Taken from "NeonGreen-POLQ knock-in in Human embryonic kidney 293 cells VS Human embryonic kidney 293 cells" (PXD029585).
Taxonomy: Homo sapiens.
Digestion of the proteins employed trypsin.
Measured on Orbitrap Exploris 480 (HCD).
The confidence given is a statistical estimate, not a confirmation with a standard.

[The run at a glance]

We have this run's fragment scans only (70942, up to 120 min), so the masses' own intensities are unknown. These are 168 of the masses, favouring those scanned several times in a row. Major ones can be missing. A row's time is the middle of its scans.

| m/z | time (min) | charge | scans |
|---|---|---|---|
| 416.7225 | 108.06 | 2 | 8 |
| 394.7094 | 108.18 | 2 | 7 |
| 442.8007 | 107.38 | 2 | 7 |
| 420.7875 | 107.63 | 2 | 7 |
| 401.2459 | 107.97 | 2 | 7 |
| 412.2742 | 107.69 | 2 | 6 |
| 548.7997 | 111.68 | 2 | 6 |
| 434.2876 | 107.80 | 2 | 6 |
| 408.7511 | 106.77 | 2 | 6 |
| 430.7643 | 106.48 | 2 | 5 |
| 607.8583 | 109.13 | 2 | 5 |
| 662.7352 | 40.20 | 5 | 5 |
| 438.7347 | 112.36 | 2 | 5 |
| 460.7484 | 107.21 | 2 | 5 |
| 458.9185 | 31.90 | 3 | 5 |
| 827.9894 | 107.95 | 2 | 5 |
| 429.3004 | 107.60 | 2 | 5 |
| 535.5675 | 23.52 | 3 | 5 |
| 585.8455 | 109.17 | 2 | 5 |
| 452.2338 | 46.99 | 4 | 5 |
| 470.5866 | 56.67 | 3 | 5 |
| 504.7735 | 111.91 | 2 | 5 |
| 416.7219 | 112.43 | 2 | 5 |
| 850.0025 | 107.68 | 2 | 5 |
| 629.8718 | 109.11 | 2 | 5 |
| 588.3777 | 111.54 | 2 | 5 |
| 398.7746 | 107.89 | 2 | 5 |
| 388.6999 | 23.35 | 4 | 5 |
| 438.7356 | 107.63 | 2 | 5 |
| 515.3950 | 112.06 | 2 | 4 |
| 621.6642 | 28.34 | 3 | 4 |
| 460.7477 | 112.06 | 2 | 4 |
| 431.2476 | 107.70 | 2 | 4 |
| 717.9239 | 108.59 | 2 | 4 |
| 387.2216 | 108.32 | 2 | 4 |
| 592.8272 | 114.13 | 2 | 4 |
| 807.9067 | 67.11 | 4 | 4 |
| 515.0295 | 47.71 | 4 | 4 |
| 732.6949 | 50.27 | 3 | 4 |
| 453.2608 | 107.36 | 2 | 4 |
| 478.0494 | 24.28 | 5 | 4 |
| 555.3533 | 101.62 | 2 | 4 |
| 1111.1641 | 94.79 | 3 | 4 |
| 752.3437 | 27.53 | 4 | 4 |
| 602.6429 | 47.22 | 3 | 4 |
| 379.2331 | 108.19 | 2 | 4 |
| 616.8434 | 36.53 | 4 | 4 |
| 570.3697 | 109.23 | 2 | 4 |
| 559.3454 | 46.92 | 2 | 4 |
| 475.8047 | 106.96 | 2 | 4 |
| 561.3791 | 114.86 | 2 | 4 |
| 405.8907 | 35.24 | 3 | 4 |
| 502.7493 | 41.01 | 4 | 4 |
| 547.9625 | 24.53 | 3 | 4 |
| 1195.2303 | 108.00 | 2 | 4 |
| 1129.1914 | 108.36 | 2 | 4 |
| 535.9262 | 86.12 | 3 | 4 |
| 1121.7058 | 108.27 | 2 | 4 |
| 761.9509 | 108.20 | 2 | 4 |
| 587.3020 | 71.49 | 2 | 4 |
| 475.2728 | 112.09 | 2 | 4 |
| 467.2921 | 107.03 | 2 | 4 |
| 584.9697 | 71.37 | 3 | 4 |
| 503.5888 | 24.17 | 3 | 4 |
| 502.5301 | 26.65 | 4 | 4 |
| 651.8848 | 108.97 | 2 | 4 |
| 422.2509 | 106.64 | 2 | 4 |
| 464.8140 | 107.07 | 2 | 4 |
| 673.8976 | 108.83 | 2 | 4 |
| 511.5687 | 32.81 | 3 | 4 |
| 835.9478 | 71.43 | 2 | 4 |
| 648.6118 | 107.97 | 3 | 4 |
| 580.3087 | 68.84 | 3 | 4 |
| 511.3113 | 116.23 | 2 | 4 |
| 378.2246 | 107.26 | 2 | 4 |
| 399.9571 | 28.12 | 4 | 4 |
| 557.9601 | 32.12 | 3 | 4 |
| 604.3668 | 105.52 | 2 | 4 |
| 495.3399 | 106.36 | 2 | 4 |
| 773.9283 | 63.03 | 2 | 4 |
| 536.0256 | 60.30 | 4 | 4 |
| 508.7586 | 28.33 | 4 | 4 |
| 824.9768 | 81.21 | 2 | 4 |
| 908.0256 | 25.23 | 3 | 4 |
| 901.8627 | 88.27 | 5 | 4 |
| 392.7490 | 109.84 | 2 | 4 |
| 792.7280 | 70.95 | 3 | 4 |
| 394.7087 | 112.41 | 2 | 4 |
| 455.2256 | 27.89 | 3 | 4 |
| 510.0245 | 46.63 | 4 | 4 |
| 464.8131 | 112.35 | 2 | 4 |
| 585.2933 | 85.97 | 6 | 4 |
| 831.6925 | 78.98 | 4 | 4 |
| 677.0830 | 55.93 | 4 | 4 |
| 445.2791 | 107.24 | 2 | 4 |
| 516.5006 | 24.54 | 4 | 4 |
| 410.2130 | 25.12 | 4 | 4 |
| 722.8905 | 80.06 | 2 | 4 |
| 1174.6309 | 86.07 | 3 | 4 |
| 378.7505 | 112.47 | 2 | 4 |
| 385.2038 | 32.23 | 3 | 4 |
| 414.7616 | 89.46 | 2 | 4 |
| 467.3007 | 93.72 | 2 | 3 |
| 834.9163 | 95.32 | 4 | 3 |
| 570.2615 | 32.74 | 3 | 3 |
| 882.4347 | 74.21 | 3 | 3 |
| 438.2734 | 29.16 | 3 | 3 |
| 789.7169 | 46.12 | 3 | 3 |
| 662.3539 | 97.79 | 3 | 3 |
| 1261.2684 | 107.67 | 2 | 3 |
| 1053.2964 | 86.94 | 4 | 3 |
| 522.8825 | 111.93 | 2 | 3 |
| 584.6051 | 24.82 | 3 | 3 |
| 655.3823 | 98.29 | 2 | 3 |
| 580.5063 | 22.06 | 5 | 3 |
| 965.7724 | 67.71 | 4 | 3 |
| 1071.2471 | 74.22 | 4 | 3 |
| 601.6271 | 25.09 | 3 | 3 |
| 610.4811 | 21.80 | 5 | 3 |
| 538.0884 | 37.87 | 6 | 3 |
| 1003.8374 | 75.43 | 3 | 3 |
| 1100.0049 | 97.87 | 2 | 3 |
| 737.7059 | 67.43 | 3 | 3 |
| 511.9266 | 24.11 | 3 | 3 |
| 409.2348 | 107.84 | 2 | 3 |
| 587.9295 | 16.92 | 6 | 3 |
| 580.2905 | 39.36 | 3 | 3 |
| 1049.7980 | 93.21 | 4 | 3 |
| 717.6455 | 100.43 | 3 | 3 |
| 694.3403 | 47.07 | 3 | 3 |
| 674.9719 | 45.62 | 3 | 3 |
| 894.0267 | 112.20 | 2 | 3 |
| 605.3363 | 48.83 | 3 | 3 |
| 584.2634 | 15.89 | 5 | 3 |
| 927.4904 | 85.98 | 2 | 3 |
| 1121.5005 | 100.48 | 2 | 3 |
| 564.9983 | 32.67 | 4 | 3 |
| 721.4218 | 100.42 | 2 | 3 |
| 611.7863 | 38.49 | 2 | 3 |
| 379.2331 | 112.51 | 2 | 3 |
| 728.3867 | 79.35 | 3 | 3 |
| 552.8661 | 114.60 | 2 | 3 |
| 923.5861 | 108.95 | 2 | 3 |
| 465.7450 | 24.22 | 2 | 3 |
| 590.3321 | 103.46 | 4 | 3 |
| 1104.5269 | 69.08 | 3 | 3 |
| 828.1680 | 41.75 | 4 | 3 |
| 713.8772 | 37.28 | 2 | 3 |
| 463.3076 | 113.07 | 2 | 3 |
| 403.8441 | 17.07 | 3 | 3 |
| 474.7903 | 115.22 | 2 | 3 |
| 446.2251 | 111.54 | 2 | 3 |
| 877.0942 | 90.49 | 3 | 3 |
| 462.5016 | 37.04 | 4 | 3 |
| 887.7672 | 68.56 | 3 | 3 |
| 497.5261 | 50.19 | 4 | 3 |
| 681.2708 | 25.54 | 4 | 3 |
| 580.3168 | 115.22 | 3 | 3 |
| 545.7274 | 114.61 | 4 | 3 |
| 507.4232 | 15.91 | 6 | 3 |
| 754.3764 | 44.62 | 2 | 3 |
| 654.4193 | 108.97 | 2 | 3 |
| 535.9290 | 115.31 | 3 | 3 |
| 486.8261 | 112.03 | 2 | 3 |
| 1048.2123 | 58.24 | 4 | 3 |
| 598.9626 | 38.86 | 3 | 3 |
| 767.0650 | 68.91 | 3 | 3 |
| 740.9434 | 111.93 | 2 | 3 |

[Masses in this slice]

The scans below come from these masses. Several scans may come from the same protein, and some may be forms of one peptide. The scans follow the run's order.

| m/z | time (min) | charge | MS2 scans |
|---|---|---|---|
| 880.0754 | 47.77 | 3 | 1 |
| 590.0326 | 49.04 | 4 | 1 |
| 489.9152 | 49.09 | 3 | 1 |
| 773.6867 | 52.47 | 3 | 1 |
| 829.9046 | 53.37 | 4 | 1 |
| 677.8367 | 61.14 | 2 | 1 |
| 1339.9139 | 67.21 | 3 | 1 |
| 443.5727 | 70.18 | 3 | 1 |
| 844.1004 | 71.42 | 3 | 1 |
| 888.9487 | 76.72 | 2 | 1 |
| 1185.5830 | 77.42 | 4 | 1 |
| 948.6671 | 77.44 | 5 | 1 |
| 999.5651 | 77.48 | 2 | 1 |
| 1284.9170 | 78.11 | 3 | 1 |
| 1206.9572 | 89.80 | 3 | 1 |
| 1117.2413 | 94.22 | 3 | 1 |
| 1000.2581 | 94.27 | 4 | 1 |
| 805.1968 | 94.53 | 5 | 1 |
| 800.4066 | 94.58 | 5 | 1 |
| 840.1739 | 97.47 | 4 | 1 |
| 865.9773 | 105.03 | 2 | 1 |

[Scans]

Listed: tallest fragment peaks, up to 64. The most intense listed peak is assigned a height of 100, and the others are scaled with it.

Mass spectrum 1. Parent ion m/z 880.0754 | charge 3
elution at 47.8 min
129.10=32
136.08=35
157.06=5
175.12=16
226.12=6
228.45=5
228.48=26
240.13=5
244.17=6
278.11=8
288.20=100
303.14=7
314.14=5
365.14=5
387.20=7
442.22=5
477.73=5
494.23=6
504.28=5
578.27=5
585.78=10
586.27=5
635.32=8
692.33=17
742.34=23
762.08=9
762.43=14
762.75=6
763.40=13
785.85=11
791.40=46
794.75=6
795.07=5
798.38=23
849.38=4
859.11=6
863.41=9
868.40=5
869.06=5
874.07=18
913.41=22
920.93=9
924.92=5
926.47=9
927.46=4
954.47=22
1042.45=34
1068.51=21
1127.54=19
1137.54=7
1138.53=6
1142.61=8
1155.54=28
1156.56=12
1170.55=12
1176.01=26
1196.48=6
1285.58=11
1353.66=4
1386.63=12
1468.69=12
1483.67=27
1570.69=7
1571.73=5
Peptide call: YRSSPTVYNSPTDKEDYMTDLR 99%
Source protein: Transmembrane protein 209 (TMEM209, Q96SK2)
Peak identities:
mz,ion
136.08,Imm-Y
175.12,y_1
278.11,int(YN)
288.20,y_2
303.14,b_2-NH3
314.14,int(PTD)
387.20,b_7-H2O++
477.73,b_8++
494.23,b_4
504.28,y_4
578.27,b_10++
585.78,y_9++
635.32,y_5
692.33,b_6
742.34,y_12++
763.40,a_7
785.85,y_13++
791.40,b_7
798.38,y_6
863.41,b_15++
874.07,p-H2O+++
913.41,y_7
920.93,b_16++
926.47,a_8
954.47,b_8
1042.45,y_8
1068.51,b_9
1127.54,a_10
1137.54,b_10-H2O
1138.53,b_10-NH3
1155.54,b_10
1170.55,y_9
1176.01,b_20++
1285.58,y_10
1353.66,b_12
1386.63,y_11
1468.69,b_13
1483.67,y_12
1570.69,y_13

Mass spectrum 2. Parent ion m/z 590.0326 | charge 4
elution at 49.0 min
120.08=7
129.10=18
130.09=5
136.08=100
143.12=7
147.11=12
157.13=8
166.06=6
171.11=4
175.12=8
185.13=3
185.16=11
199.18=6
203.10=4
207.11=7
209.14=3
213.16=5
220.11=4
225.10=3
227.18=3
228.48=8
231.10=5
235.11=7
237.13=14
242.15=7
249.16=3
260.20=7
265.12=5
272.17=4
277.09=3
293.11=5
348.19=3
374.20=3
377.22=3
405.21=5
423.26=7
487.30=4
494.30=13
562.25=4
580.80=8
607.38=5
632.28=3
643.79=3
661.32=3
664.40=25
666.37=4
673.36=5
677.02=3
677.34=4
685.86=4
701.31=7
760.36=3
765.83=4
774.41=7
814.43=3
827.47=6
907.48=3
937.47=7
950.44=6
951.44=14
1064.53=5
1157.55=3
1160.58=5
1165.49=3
Peptide call: VHHEEKAYEYDEYGLAYIK 99%
Source protein: Zinc finger protein 655 (ZNF655, Q8N720)
Peak identities:
mz,ion
129.10,y_1-H2O
130.09,y_1-NH3
136.08,Imm-Y
143.12,int(GL-CO)
147.11,y_1
157.13,int(LA-CO)
171.11,int(GL)
185.13,int(LA)
207.11,int(AY-CO)
209.14,a_2
235.11,int(AY)
237.13,b_2
242.15,int(GLA)
260.20,y_2
265.12,int(YE-CO)
293.11,int(YE)
348.19,int(LAY)
374.20,b_3
405.21,int(YGLA)
423.26,y_3
494.30,y_4
607.38,y_5
632.28,b_5
643.79,b_10++
664.40,y_6
701.31,b_11++
765.83,b_12++
827.47,y_7

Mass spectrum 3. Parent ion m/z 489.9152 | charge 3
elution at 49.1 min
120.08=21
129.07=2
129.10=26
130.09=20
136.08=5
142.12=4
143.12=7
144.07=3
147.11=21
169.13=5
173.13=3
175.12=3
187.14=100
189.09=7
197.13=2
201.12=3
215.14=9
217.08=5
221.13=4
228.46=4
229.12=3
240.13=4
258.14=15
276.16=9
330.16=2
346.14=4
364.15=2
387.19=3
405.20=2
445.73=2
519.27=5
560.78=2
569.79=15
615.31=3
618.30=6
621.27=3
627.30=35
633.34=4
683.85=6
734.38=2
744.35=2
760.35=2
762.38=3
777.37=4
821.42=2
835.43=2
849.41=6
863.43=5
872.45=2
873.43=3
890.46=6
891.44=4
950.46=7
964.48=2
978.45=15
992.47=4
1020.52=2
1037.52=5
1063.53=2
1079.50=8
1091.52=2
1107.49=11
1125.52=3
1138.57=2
Peptide call: TLDTFLRSEEEK 99%
Source protein: Transmembrane protein 209 (TMEM209, Q96SK2)
Peak identities:
mz,ion
120.08,Imm-F
129.10,y_1-H2O
130.09,y_1-NH3
147.11,y_1
187.14,a_2
189.09,int(DT-CO)
197.13,b_2-H2O
201.12,int(LD-CO)
215.14,b_2
217.08,int(DT)
229.12,int(LD)
258.14,y_2-H2O
276.16,y_2
330.16,b_3
346.14,int(DTF-H2O)
364.15,int(DTF)
387.19,y_3-H2O
405.20,y_3
445.73,y_7++
519.27,y_8++
560.78,y_9-H2O++
569.79,y_9++
618.30,y_10-H2O++
621.27,y_5
627.30,y_10++
683.85,y_11++
760.35,y_6-NH3
777.37,y_6
872.45,y_7-H2O
873.43,y_7-NH3
890.46,y_7
1037.52,y_8
1063.53,b_9
1138.57,y_9

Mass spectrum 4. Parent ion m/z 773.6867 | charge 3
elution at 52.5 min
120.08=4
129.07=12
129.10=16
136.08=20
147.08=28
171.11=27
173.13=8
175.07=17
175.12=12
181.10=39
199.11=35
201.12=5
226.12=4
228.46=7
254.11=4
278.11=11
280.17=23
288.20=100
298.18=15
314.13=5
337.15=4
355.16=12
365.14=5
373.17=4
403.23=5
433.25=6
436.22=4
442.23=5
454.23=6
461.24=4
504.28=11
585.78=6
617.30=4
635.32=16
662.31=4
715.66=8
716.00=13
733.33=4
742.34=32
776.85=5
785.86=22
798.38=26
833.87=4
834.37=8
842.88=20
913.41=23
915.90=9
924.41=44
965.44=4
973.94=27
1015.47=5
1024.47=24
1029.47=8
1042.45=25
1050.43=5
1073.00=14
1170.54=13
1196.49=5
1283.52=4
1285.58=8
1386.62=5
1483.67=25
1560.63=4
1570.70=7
Compared with scan 1, the neutral mass is about 319.17 Da lighter. Shared peaks include that scan's y_9, y_9++, y_10, y_11, y_12, y_12++, y_13 and y_13++. Shifted by that mass: scan 1's b_4 to 175.07 (b_2 here), b_6 to 373.17 (b_4 here).
Peptide call: SSPTVYNSPTDKEDYMTDLR 99%
Source protein: Transmembrane protein 209 (TMEM209, Q96SK2)
Peak identities:
mz,ion
136.08,Imm-Y
147.08,a_2
171.11,int(PT-CO)
173.13,int(TV-CO)
175.07,b_2
175.12,y_1
181.10,int(PT-H2O)
199.11,int(PT)
201.12,int(TV)
254.11,b_3-H2O
278.11,int(YN)
280.17,int(PTV-H2O)
288.20,y_2
298.18,int(PTV)
314.13,int(PTD)
355.16,b_4-H2O
365.14,int(YNS)
373.17,b_4
403.23,y_3
442.23,int(PTDK)
454.23,b_5-H2O
461.24,int(PTVY)
504.28,y_4
585.78,y_9++
617.30,b_6-H2O
635.32,y_5
662.31,int(PTVYNS)
715.66,y_18+++
716.00,y_18+++ M+1
733.33,y_12-H2O++
742.34,y_12++
776.85,y_13-H2O++
785.86,y_13++
798.38,y_6
833.87,b_15-H2O++
842.88,b_15++
913.41,y_7
915.90,y_15-NH3++
924.41,y_15++
965.44,y_16-NH3++
973.94,y_16++
1015.47,y_17-H2O++
1024.47,y_17++
1042.45,y_8
1073.00,y_18++
1170.54,y_9
1285.58,y_10
1386.62,y_11
1483.67,y_12
1570.70,y_13

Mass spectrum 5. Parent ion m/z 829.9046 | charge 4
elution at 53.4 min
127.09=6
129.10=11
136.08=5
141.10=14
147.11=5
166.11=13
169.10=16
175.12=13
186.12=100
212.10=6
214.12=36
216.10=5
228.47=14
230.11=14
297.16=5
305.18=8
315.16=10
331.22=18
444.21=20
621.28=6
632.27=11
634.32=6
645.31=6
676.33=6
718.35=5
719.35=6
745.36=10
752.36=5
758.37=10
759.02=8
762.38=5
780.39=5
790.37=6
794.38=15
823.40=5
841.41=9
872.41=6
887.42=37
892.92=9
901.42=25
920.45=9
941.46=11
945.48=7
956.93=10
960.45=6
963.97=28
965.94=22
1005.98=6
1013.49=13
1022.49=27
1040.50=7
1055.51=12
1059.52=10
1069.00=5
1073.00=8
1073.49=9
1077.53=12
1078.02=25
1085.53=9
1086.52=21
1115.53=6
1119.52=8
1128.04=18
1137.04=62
Peptide call: unknown

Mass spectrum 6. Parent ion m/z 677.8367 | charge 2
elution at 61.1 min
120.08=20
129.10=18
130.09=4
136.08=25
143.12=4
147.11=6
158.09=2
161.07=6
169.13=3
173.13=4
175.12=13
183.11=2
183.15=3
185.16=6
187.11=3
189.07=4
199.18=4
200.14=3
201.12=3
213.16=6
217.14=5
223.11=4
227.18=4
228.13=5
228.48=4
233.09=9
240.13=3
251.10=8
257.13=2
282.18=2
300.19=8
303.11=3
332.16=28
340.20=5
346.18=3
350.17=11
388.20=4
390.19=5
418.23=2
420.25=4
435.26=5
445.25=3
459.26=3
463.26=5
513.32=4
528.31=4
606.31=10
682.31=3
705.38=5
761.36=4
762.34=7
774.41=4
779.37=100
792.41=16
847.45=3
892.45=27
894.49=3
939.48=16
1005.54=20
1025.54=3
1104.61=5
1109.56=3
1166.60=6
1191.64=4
Peptide call: GMGGLFSVGETTAK 99%
Source protein: Mitochondrial inner membrane m-AAA protease component AFG3L2 (AFG3L2, Q9Y4W6)
Peak identities:
mz,ion
120.08,Imm-F
129.10,y_1-H2O
130.09,y_1-NH3
147.11,y_1
161.07,a_2
189.07,b_2
200.14,y_2-H2O
201.12,y_2-NH3
228.13,int(GGL)
303.11,b_4
388.20,y_8-NH3++
420.25,y_4
606.31,y_6
705.38,y_7
774.41,y_8-H2O
792.41,y_8
939.48,y_9
1166.60,y_12

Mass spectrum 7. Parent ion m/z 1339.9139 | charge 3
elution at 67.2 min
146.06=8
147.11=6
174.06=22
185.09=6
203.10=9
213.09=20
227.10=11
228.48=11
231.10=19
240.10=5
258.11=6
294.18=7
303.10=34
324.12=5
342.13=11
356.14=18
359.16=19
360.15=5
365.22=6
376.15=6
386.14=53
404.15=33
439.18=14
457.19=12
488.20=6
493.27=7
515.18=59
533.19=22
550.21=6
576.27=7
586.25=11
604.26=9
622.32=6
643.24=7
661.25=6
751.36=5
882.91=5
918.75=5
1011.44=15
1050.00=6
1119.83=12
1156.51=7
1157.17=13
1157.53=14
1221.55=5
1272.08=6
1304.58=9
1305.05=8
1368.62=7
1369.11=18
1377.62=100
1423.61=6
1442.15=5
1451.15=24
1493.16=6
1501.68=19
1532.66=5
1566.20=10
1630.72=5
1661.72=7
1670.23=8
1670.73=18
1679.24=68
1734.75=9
Peptide call: (ac)-METEQPEETFPNTETNGEFGKRPAEDMEEEQAFK 99%
Source protein: Heterogeneous nuclear ribonucleoprotein K (HNRNPK, P61978)
Peak identities:
mz,ion
146.06,a_1
147.11,y_1
174.06,b_1
203.10,int(ET-CO)
213.09,int(ET-H2O)
227.10,int(PE)
231.10,int(ET)
240.10,int(EQ-H2O)
258.11,int(EQ)
294.18,y_2
303.10,b_2
356.14,int(PEE)
359.16,int(TEQ)
365.22,y_3
376.15,a_3
386.14,b_3-H2O
404.15,b_3
457.19,int(PEET)
488.20,int(ETEQ)
493.27,y_4
515.18,b_4-H2O
533.19,b_4
604.26,int(PEETF)
622.32,y_5
643.24,b_5-H2O
661.25,b_5
751.36,y_6
882.91,y_15++
1011.44,y_8
1221.55,y_21++
1272.08,y_22++
1368.62,y_24-H2O++
1369.11,y_24-NH3++
1377.62,y_24++
1423.61,y_12
1442.15,y_25-H2O++
1451.15,y_25++
1493.16,y_26-NH3++
1501.68,y_26++
1566.20,y_27++
1630.72,y_28++
1670.23,y_29-H2O++
1670.73,y_29-NH3++
1679.24,y_29++
1734.75,y_30-NH3++

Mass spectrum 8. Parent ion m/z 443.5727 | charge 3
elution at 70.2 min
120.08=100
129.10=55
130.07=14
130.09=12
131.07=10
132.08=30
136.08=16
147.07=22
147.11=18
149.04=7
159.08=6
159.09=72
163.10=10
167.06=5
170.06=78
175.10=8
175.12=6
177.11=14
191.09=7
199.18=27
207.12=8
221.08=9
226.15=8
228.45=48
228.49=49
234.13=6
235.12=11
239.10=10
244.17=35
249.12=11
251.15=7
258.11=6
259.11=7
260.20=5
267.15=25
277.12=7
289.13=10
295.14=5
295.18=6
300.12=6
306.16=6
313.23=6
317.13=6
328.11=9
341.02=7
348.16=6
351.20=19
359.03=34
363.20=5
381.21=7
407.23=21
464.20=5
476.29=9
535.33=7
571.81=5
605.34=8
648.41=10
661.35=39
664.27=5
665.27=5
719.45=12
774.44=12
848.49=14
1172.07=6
Peptide call: WFFEALKYPK 99%
Source protein: TLC domain-containing protein 4 (TLCD4, Q96MV1)
Peak identities:
mz,ion
120.08,Imm-F
129.10,y_1-H2O
130.09,y_1-NH3
136.08,Imm-Y
147.11,y_1
159.09,Imm-W
226.15,y_2-H2O
244.17,y_2
306.16,a_2
348.16,int(FEA)
407.23,y_3
476.29,int(ALKY)
535.33,y_4
571.81,y_9++
648.41,y_5
719.45,y_6
848.49,y_7

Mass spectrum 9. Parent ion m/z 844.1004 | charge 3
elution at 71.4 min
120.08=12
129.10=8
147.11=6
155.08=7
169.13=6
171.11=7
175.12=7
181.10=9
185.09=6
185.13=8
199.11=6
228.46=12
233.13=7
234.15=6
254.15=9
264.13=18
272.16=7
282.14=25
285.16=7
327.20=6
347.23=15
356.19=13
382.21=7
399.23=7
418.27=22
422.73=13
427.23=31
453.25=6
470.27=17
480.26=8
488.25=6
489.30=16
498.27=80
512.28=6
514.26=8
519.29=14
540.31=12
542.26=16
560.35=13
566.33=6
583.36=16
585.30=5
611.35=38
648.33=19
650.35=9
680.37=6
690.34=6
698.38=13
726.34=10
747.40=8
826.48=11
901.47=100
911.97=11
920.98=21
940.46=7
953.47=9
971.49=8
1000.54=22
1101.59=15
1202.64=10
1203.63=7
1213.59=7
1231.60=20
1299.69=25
Peptide call: LASFSPSPPSPYPTTVGPVESSGLR 99%
Source protein: Transmembrane protein 209 (TMEM209, Q96SK2)
Peak identities:
mz,ion
120.08,Imm-F
155.08,int(GP)
171.11,int(GL)
175.12,y_1
181.10,int(PT-H2O)
185.09,int(SP)
185.13,b_2
199.11,int(PT)
254.15,b_3-H2O
264.13,int(PSP-H2O)
272.16,b_3
282.14,int(PSP)
422.73,y_8++
488.25,b_5-H2O
519.29,y_5
542.26,int(PPSPY)
585.30,b_6-H2O
648.33,y_6
650.35,y_13++
690.34,b_7
747.40,y_7
901.47,y_9
911.97,y_18-H2O++
920.98,y_18++
953.47,b_10-H2O
971.49,b_10
1000.54,y_10
1101.59,y_11
1202.64,y_12
1213.59,b_12-H2O
1231.60,b_12
1299.69,y_13

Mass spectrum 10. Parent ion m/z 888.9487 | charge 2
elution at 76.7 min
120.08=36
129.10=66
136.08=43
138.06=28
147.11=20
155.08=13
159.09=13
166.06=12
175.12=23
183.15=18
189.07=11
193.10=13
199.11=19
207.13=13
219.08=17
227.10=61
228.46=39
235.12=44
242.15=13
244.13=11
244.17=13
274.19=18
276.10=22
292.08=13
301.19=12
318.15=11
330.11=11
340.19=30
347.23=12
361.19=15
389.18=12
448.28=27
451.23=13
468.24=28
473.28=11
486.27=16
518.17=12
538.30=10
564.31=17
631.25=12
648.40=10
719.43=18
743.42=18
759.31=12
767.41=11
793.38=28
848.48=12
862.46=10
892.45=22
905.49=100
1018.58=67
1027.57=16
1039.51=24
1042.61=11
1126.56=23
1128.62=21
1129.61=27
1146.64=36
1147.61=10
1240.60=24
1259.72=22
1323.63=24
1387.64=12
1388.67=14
Peptide call: MGCPELQIGEASITSLK 99%
Source protein: Transmembrane protein 209 (TMEM209, Q96SK2)
Peak identities:
mz,ion
129.10,y_1-H2O
147.11,y_1
189.07,b_2
292.08,b_3
330.11,int(CPE)
340.19,int(PEL)
347.23,y_3
448.28,y_4
468.24,int(PELQ)
518.17,b_5
631.25,b_6
719.43,y_7
743.42,y_14++
759.31,b_7
848.48,y_8
905.49,y_9
1018.58,y_10
1128.62,y_11-H2O
1129.61,y_11-NH3
1146.64,y_11
1259.72,y_12

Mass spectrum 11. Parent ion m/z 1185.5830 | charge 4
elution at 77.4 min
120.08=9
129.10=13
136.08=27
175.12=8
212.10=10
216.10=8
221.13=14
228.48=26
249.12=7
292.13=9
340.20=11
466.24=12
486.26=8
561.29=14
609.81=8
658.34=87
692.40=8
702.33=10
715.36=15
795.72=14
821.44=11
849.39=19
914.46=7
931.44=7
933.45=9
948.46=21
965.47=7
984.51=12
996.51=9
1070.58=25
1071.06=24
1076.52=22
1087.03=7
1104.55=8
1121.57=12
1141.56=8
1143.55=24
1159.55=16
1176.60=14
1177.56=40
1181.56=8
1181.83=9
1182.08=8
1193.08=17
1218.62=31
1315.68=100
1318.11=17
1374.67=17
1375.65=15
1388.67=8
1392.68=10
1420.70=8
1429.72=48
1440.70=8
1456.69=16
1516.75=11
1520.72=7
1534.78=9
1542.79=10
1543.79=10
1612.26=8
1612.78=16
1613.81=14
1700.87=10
Peptide call: TFTSQHFVQTPNKPDVTNENVFCIYQSAINPPHYELIYQR 99%
Source protein: Transmembrane protein 209 (TMEM209, Q96SK2)
Peak identities:
mz,ion
120.08,Imm-F
136.08,Imm-Y
175.12,y_1
212.10,int(PN)
216.10,int(SQ)
221.13,a_2
249.12,b_2
292.13,int(YQ)
340.20,int(PNK)
466.24,y_3
561.29,y_8++
609.81,y_9++
658.34,y_10++
692.40,y_5
702.33,b_6
715.36,y_11++
795.72,b_21+++
821.44,y_6
849.39,b_7
914.46,b_16++
931.44,b_8-NH3
948.46,b_8
984.51,y_7
996.51,y_16++
1076.52,b_9
1104.55,y_18++
1121.57,y_8
1143.55,b_20++
1159.55,b_10-H2O
1177.56,b_10
1193.08,b_21++
1218.62,y_9
1315.68,y_10
1318.11,b_23++
1374.67,b_24++
1388.67,b_12
1429.72,y_11
1456.69,y_24++
1516.75,b_13
1542.79,y_12
1543.79,y_12 M+1
1612.26,y_27++
1613.81,b_14
1700.87,y_14

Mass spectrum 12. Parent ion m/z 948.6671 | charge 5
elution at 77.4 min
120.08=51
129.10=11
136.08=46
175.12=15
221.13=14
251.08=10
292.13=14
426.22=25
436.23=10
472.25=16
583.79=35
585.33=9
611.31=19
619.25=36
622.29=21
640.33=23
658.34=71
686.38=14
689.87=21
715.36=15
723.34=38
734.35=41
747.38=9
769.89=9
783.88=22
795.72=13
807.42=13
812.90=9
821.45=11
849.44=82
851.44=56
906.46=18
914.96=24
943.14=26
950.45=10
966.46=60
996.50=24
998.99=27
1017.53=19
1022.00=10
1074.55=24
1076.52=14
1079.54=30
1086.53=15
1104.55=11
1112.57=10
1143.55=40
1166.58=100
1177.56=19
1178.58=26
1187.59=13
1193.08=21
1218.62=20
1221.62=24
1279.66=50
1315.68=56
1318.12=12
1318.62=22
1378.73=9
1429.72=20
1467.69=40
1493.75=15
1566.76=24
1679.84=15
Same neutral mass as scan 11, in a different charge state and at about the same time. Recurring here: that scan's y_6, y_9, y_10, y_10++, y_11, y_11++, y_16++ and y_18++.
Peptide call: TFTSQHFVQTPNKPDVTNENVFCIYQSAINPPHYELIYQR 90%
Source protein: Transmembrane protein 209 (TMEM209, Q96SK2)
Peak identities:
mz,ion
120.08,Imm-F
136.08,Imm-Y
175.12,y_1
221.13,a_2
658.34,y_10++
715.36,y_11++
795.72,b_21+++
807.42,y_13++
821.45,y_6
906.46,y_15-NH3++
914.96,y_15++
996.50,y_16++
1022.00,b_18++
1076.52,b_9
1086.53,b_19++
1104.55,y_18++
1143.55,b_20++
1177.56,b_10
1178.58,b_10 M+1
1193.08,b_21++
1218.62,y_9
1315.68,y_10
1318.12,b_23++
1318.62,b_23++ M+1
1429.72,y_11
Another precursor seems to contribute: VRTDITYPAGFMDVISIDKTGENFR [z=3] - y_3 436.23, b_4 472.25, b_5 585.33, y_5 622.29, b_6 686.38, y_6 723.34, b_7 849.44, y_7 851.44, y_8 966.46, b_9 1017.53, b_10 1074.55, y_9 1079.54, y_10 1166.58, b_11 1221.62, y_11 1279.66, y_12 1378.73, b_13 1467.69, y_13 1493.75, b_14 1566.76, b_15 1679.84

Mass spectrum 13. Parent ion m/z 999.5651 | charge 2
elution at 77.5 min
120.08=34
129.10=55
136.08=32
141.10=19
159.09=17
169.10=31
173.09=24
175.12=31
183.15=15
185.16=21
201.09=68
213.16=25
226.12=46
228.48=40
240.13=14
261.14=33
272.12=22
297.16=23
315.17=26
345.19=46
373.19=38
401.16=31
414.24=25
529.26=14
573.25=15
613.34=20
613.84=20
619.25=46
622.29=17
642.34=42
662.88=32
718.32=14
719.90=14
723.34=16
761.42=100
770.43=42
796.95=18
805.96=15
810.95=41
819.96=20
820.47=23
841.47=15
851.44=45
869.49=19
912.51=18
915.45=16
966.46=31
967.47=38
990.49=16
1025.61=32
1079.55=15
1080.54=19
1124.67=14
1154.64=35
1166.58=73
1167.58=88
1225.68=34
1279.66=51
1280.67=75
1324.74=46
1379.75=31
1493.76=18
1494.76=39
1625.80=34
Peptide call: AEAEKIKAALEAVGGTVVLE 90%
Source protein: Large ribosomal subunit protein bL12m (MRPL12, P52815)
Peak identities:
mz,ion
173.09,a_2
201.09,b_2
261.14,y_2
272.12,b_3
315.17,int(VGGT)
401.16,b_4
529.26,b_5
613.34,b_12++
613.84,b_12++ M+1
642.34,b_6
662.88,b_13++
719.90,b_15++
761.42,b_16-H2O++
770.43,b_7
810.95,b_17-H2O++
819.96,b_17++
820.47,b_17++ M+1
841.47,b_8
869.49,b_18++
912.51,b_9
1025.61,b_10
1154.64,b_11
1225.68,b_12
1324.74,b_13

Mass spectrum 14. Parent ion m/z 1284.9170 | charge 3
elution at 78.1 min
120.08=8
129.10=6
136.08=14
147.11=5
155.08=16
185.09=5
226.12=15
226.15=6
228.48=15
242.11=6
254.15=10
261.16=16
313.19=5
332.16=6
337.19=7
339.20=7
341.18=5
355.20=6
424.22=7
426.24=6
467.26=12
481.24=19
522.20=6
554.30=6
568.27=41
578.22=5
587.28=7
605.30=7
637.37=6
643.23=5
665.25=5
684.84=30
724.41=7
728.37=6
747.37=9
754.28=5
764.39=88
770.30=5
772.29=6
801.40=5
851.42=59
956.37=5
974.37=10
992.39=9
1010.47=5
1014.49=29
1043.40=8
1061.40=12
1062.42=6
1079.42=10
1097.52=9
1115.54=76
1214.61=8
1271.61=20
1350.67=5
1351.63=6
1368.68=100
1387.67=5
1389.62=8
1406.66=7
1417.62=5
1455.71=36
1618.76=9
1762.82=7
Peptide call: FTTSCMTGYSPQLQGLSSGGSGSYSPGVTYSPVSGYNK 99%
Source protein: Transmembrane protein 209 (TMEM209, Q96SK2)
Peak identities:
mz,ion
120.08,Imm-F
129.10,y_1-H2O
136.08,Imm-Y
147.11,y_1
155.08,int(PG)
185.09,int(SP)
226.12,int(PQ)
242.11,int(SPG)
254.15,int(PGV)
261.16,y_2
332.16,b_3-H2O
339.20,int(PQL)
341.18,int(SPGV)
355.20,int(PGVT)
424.22,y_3
426.24,int(SPQL)
467.26,int(PQLQ)
481.24,y_4
522.20,b_5-H2O
568.27,y_5
637.37,int(PQLQGL)
684.84,y_13++
728.37,y_14++
747.37,y_7-NH3
764.39,y_7
851.42,y_8
974.37,b_9-H2O
992.39,b_9
1014.49,y_9
1061.40,b_10-H2O
1079.42,b_10
1097.52,y_10-H2O
1115.54,y_10
1214.61,y_11
1271.61,y_12
1350.67,y_13-H2O
1368.68,y_13
1387.67,y_28++
1389.62,a_13
1417.62,b_13
1455.71,y_14
1618.76,y_15
1762.82,y_17

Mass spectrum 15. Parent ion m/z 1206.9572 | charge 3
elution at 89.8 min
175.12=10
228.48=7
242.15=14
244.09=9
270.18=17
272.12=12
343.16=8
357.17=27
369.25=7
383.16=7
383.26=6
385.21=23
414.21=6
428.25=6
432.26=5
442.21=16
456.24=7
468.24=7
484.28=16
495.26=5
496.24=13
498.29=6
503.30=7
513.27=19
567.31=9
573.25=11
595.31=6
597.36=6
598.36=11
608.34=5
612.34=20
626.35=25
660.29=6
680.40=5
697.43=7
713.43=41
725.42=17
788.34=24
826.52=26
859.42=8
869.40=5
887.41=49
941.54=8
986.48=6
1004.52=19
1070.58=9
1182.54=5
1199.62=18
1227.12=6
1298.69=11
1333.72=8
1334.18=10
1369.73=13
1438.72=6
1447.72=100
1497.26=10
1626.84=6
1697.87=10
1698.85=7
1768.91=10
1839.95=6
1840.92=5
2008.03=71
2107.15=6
Peptide call: IQDVGLVPMGGVMSGAVPAAAAQEAVEEDIPIAKER 99%
Source protein: Large ribosomal subunit protein bL12m (MRPL12, P52815)
Peak identities:
mz,ion
175.12,y_1
242.15,b_2
244.09,int(QD)
270.18,int(VGL)
272.12,int(DVG)
357.17,b_3
369.25,int(VGLV)
385.21,int(DVGL)
432.26,y_3
442.21,int(PMGGV)
495.26,b_5-H2O
496.24,b_5-NH3
503.30,y_4
513.27,b_5
573.25,int(PMGGVM)
598.36,a_6
608.34,b_6-H2O
626.35,b_6
697.43,a_7
713.43,y_6
725.42,b_7
826.52,y_7
941.54,y_8
1004.52,y_19++
1070.58,y_9
1199.62,y_10
1227.12,y_24++
1298.69,y_11
1369.73,y_12
1438.72,y_29-H2O++
1447.72,y_29++
1497.26,y_30++
1626.84,y_14
1697.87,y_15
1768.91,y_16
1839.95,y_17
2008.03,y_19

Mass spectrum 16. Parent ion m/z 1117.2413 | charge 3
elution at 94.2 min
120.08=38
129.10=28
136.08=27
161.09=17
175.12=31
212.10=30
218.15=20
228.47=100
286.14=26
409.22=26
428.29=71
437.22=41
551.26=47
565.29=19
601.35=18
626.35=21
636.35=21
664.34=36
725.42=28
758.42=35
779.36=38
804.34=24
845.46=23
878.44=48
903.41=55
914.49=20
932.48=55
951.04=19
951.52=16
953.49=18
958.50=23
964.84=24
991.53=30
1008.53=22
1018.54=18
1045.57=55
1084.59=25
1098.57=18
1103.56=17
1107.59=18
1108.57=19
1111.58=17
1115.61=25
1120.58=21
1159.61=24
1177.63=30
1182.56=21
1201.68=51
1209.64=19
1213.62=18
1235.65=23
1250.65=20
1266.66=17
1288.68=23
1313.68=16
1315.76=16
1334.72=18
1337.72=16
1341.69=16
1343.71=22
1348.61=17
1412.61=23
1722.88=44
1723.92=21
Peptide call: IQDVGLVPMGGVM(ox)SGAVPAAAAQEAVEEDIPIAK 50%; alternatively IQDVGLVPM(ox)GGVMSGAVPAAAAQEAVEEDIPIAK 35%
Source protein: Large ribosomal subunit protein bL12m (MRPL12, P52815)
Peak identities, assuming the first:
mz,ion
129.10,y_1-H2O
218.15,y_2
428.29,y_4
626.35,b_6
725.42,b_7
914.49,y_8
1084.59,y_10
1111.58,p-NH3+++
1213.62,y_11
1313.68,b_13
1341.69,y_12
1722.88,y_17

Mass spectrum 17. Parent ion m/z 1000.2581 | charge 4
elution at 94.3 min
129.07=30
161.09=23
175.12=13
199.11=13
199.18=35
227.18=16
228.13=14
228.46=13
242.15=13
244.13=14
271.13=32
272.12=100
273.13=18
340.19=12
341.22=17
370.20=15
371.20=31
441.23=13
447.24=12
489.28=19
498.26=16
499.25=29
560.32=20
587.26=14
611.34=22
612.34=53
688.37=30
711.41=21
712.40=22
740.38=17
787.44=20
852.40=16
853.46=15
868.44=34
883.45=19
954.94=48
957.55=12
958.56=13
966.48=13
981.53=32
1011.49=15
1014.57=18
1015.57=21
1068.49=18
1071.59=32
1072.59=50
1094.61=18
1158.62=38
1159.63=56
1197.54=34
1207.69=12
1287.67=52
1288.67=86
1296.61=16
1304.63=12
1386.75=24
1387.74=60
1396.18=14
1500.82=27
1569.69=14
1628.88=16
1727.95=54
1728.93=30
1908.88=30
Peptide call: IIPTLEEGLQLPSPTATSQLPLESDAVECLNYQHYK 90%
Source protein: Heterogeneous nuclear ribonucleoprotein K (HNRNPK, P61978)
Peak identities:
mz,ion
199.18,a_2
227.18,b_2
447.24,y_3
852.40,y_6
853.46,b_8
954.94,y_16++
1011.49,y_17++
1068.49,y_8
1094.61,b_10
1197.54,y_9
1207.69,b_11
1296.61,y_10
1569.69,y_13
1908.88,y_16

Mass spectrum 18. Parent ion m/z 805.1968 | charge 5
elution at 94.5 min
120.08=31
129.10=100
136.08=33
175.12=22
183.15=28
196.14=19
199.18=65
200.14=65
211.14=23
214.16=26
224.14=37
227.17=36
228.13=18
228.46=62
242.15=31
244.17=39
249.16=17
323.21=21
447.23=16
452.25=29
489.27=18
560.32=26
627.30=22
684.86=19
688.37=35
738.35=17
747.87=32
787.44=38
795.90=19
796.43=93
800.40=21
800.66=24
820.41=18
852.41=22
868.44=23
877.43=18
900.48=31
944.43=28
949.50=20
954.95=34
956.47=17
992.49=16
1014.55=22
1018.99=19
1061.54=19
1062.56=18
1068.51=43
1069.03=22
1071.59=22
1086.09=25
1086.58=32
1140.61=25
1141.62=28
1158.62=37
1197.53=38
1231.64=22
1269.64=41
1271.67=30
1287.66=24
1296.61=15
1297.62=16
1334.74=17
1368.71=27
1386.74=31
Peptide call: IIPTLEEGLQLPSPTATSQLPLESDAVECLNYQHYK and an aluminium ion in place of three protons (+23.958 Da), position not fixed by the fragments 40%
Source protein: Heterogeneous nuclear ribonucleoprotein K (HNRNPK, P61978), if the peptide is right
Peak identities:
mz,ion
129.10,y_1-H2O
136.08,Imm-Y
199.18,a_2
227.17,b_2
447.23,y_3
738.35,y_5
820.41,b_7
852.41,y_6
877.43,b_8
954.95,y_16++
1068.51,y_8
1197.53,y_9
1231.64,b_11
1296.61,y_10
1297.62,y_10 M+1

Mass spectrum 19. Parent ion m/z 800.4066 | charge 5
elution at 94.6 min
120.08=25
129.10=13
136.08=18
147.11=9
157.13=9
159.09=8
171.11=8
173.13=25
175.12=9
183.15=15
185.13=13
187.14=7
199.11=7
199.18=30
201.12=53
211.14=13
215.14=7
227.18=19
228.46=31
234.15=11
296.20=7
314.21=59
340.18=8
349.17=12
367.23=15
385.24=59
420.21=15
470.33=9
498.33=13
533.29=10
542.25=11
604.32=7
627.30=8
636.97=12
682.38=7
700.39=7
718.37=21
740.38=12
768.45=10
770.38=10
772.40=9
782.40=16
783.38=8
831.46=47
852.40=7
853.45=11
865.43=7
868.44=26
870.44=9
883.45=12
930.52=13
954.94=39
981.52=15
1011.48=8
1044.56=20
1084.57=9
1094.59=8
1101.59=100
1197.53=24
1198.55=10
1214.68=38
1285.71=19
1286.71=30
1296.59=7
The same neutral mass as scan 17, at another charge and at about the same time. Recurring here: that scan's b_2, b_8, b_10, y_6, y_9, y_10, y_16++ and y_17++.
Peptide call: IIPTLEEGLQLPSPTATSQLPLESDAVECLNYQHYK 90%
Source protein: Heterogeneous nuclear ribonucleoprotein K (HNRNPK, P61978)
Peak identities:
mz,ion
129.10,y_1-H2O
136.08,Imm-Y
147.11,y_1
199.18,a_2
227.18,b_2
636.97,y_16+++
852.40,y_6
853.45,b_8
954.94,y_16++
1011.48,y_17++
1094.59,b_10
1197.53,y_9
1286.71,b_12-H2O
1296.59,y_10
Another precursor seems to contribute: SLLALGNVINALADSK [z=2] - b_2 201.12, y_2 234.15, b_3 314.21, y_3 349.17, b_4 385.24, y_4 420.21, b_5 498.33, y_5 533.29, y_6 604.32, y_7 718.37, y_8 831.46, y_9 930.52, y_10 1044.56, y_11 1101.59, y_12 1214.68, y_13 1285.71

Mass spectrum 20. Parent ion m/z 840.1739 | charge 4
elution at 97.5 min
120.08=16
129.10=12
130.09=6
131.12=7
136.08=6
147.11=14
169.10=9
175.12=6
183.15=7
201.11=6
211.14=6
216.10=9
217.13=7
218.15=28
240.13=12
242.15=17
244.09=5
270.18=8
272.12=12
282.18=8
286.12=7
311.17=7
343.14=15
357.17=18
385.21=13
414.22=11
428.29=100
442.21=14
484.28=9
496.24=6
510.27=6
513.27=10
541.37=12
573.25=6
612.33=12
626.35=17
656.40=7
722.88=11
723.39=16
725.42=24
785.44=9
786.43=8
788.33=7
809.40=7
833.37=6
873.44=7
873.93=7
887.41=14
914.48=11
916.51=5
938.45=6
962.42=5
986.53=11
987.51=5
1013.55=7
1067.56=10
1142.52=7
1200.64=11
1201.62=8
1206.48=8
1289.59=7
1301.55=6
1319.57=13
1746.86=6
Peptide call: IQDVGLVPMGGVMSGAVPAAAAQEAVEEDIPIAK with an aluminium ion in place of three protons (+23.958 Da) (unlocalised) 40%
Source protein: Large ribosomal subunit protein bL12m (MRPL12, P52815), if the peptide is right
Peak identities:
mz,ion
129.10,y_1-H2O
130.09,y_1-NH3
147.11,y_1
169.10,int(PA)
183.15,int(IP-CO)
211.14,int(IP)
216.10,int(SGA)
218.15,y_2
240.13,int(PAA)
242.15,b_2
244.09,int(QD)
270.18,int(VGL)
272.12,int(DVG)
282.18,int(PIA)
286.12,int(PMG)
311.17,int(PAAA)
343.14,int(PMGG)
357.17,b_3
385.21,int(DVGL)
428.29,y_4
442.21,int(PMGGV)
496.24,b_5-NH3
510.27,int(PAAAAQ)
513.27,b_5
541.37,y_5
573.25,int(PMGGVM)
626.35,b_6
656.40,y_6
725.42,b_7
785.44,y_7
873.93,y_17++
914.48,y_8
1013.55,y_9
1067.56,b_11
1746.86,y_17

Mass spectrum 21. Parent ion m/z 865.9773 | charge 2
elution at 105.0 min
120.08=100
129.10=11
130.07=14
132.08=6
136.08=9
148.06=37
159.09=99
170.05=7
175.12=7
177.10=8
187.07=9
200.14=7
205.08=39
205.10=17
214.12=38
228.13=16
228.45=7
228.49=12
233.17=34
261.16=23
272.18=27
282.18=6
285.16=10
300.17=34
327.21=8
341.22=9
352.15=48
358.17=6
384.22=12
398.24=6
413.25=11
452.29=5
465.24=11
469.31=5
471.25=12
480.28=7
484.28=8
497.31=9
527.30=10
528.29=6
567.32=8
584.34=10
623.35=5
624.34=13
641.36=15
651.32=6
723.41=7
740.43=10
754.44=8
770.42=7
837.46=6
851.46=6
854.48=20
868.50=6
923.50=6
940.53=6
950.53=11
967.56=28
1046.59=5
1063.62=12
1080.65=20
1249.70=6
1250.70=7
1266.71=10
Peptide call: VNLGLSGVNILWIFGE 95%
Source protein: Transmembrane protein 209 (TMEM209, Q96SK2)
Peak identities:
mz,ion
120.08,Imm-F
148.06,y_1
159.09,Imm-W
187.07,y_2-H2O
200.14,int(NL-CO)
205.08,y_2
214.12,b_2
228.13,int(NL)
233.17,int(IF-CO)
261.16,int(IF)
272.18,int(LW-CO)
285.16,int(NLG)
300.17,int(LW)
327.21,b_3
341.22,int(NIL)
352.15,y_3
358.17,int(SGVN)
384.22,b_4
398.24,int(NLGL)
413.25,int(ILW)
465.24,y_4
469.31,a_5
480.28,b_5-NH3
497.31,b_5
527.30,int(NILW)
567.32,b_6-NH3
584.34,b_6
623.35,b_7-H2O
624.34,b_7-NH3
641.36,b_7
651.32,y_5
723.41,b_8-NH3
740.43,b_8
837.46,b_9-NH3
854.48,b_9
950.53,b_10-NH3
967.56,b_10
1063.62,b_11-NH3
1080.65,b_11
1249.70,b_12-NH3
1250.70,b_12-NH3 M+1
1266.71,b_12

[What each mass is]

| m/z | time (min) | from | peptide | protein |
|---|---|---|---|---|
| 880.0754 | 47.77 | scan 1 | YRSSPTVYNSPTDKEDYMTDLR | TMEM209 |
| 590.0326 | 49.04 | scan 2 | VHHEEKAYEYDEYGLAYIK | ZNF655 |
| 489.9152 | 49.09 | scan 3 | TLDTFLRSEEEK | TMEM209 |
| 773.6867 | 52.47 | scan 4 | SSPTVYNSPTDKEDYMTDLR | TMEM209 |
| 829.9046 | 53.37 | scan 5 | not assigned | - |
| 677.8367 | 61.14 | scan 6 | GMGGLFSVGETTAK | AFG3L2 |
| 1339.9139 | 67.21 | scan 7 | (ac)-METEQPEETFPNTETNGEFGKRPAEDMEEEQAFK | HNRNPK |
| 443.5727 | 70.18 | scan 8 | WFFEALKYPK | TLCD4 |
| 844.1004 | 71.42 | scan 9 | LASFSPSPPSPYPTTVGPVESSGLR | TMEM209 |
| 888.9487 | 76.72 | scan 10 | MGCPELQIGEASITSLK | TMEM209 |
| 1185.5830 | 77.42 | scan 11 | TFTSQHFVQTPNKPDVTNENVFCIYQSAINPPHYELIYQR | TMEM209 |
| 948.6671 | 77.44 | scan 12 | TFTSQHFVQTPNKPDVTNENVFCIYQSAINPPHYELIYQR | TMEM209 |
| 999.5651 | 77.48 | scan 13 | AEAEKIKAALEAVGGTVVLE | MRPL12 |
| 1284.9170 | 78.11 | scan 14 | FTTSCMTGYSPQLQGLSSGGSGSYSPGVTYSPVSGYNK | TMEM209 |
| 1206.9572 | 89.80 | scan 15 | IQDVGLVPMGGVMSGAVPAAAAQEAVEEDIPIAKER | MRPL12 |
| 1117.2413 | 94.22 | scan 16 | IQDVGLVPMGGVM(ox)SGAVPAAAAQEAVEEDIPIAK (site uncertain) | MRPL12 |
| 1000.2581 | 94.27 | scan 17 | IIPTLEEGLQLPSPTATSQLPLESDAVECLNYQHYK | HNRNPK |
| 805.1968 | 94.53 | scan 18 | IIPTLEEGLQLPSPTATSQLPLESDAVECLNYQHYK, carrying an aluminium ion in place of three protons (+23.958 Da) at an undetermined site (only a guess) | HNRNPK, if the peptide is right |
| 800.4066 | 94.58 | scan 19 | IIPTLEEGLQLPSPTATSQLPLESDAVECLNYQHYK | HNRNPK |
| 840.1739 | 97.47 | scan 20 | IQDVGLVPMGGVMSGAVPAAAAQEAVEEDIPIAK with an aluminium ion in place of three protons (+23.958 Da); the site is not settled (only a guess) | MRPL12, if the peptide is right |
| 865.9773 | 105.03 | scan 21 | VNLGLSGVNILWIFGE | TMEM209 |

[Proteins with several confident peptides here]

- Scans 1, 3, 4, 9, 10, 11, 12, 14 and 21: 8 peptides of Transmembrane protein 209 (TMEM209, Q96SK2). These scans cover residues 154-216, 219-252, 365-381, 473-512 and 546-561 of its 561 residues.
- Scans 7, 17 and 19: 2 peptides of Heterogeneous nuclear ribonucleoprotein K (HNRNPK, P61978). These scans cover residues 1-34 and 104-139 of its 463 residues. Scan 18 may belong here too.
- Scans 13, 15 and 16: 3 peptides of Large ribosomal subunit protein bL12m (MRPL12, P52815). These scans cover residues 92-127 and 179-198 of its 198 residues. Scan 20 may belong here too.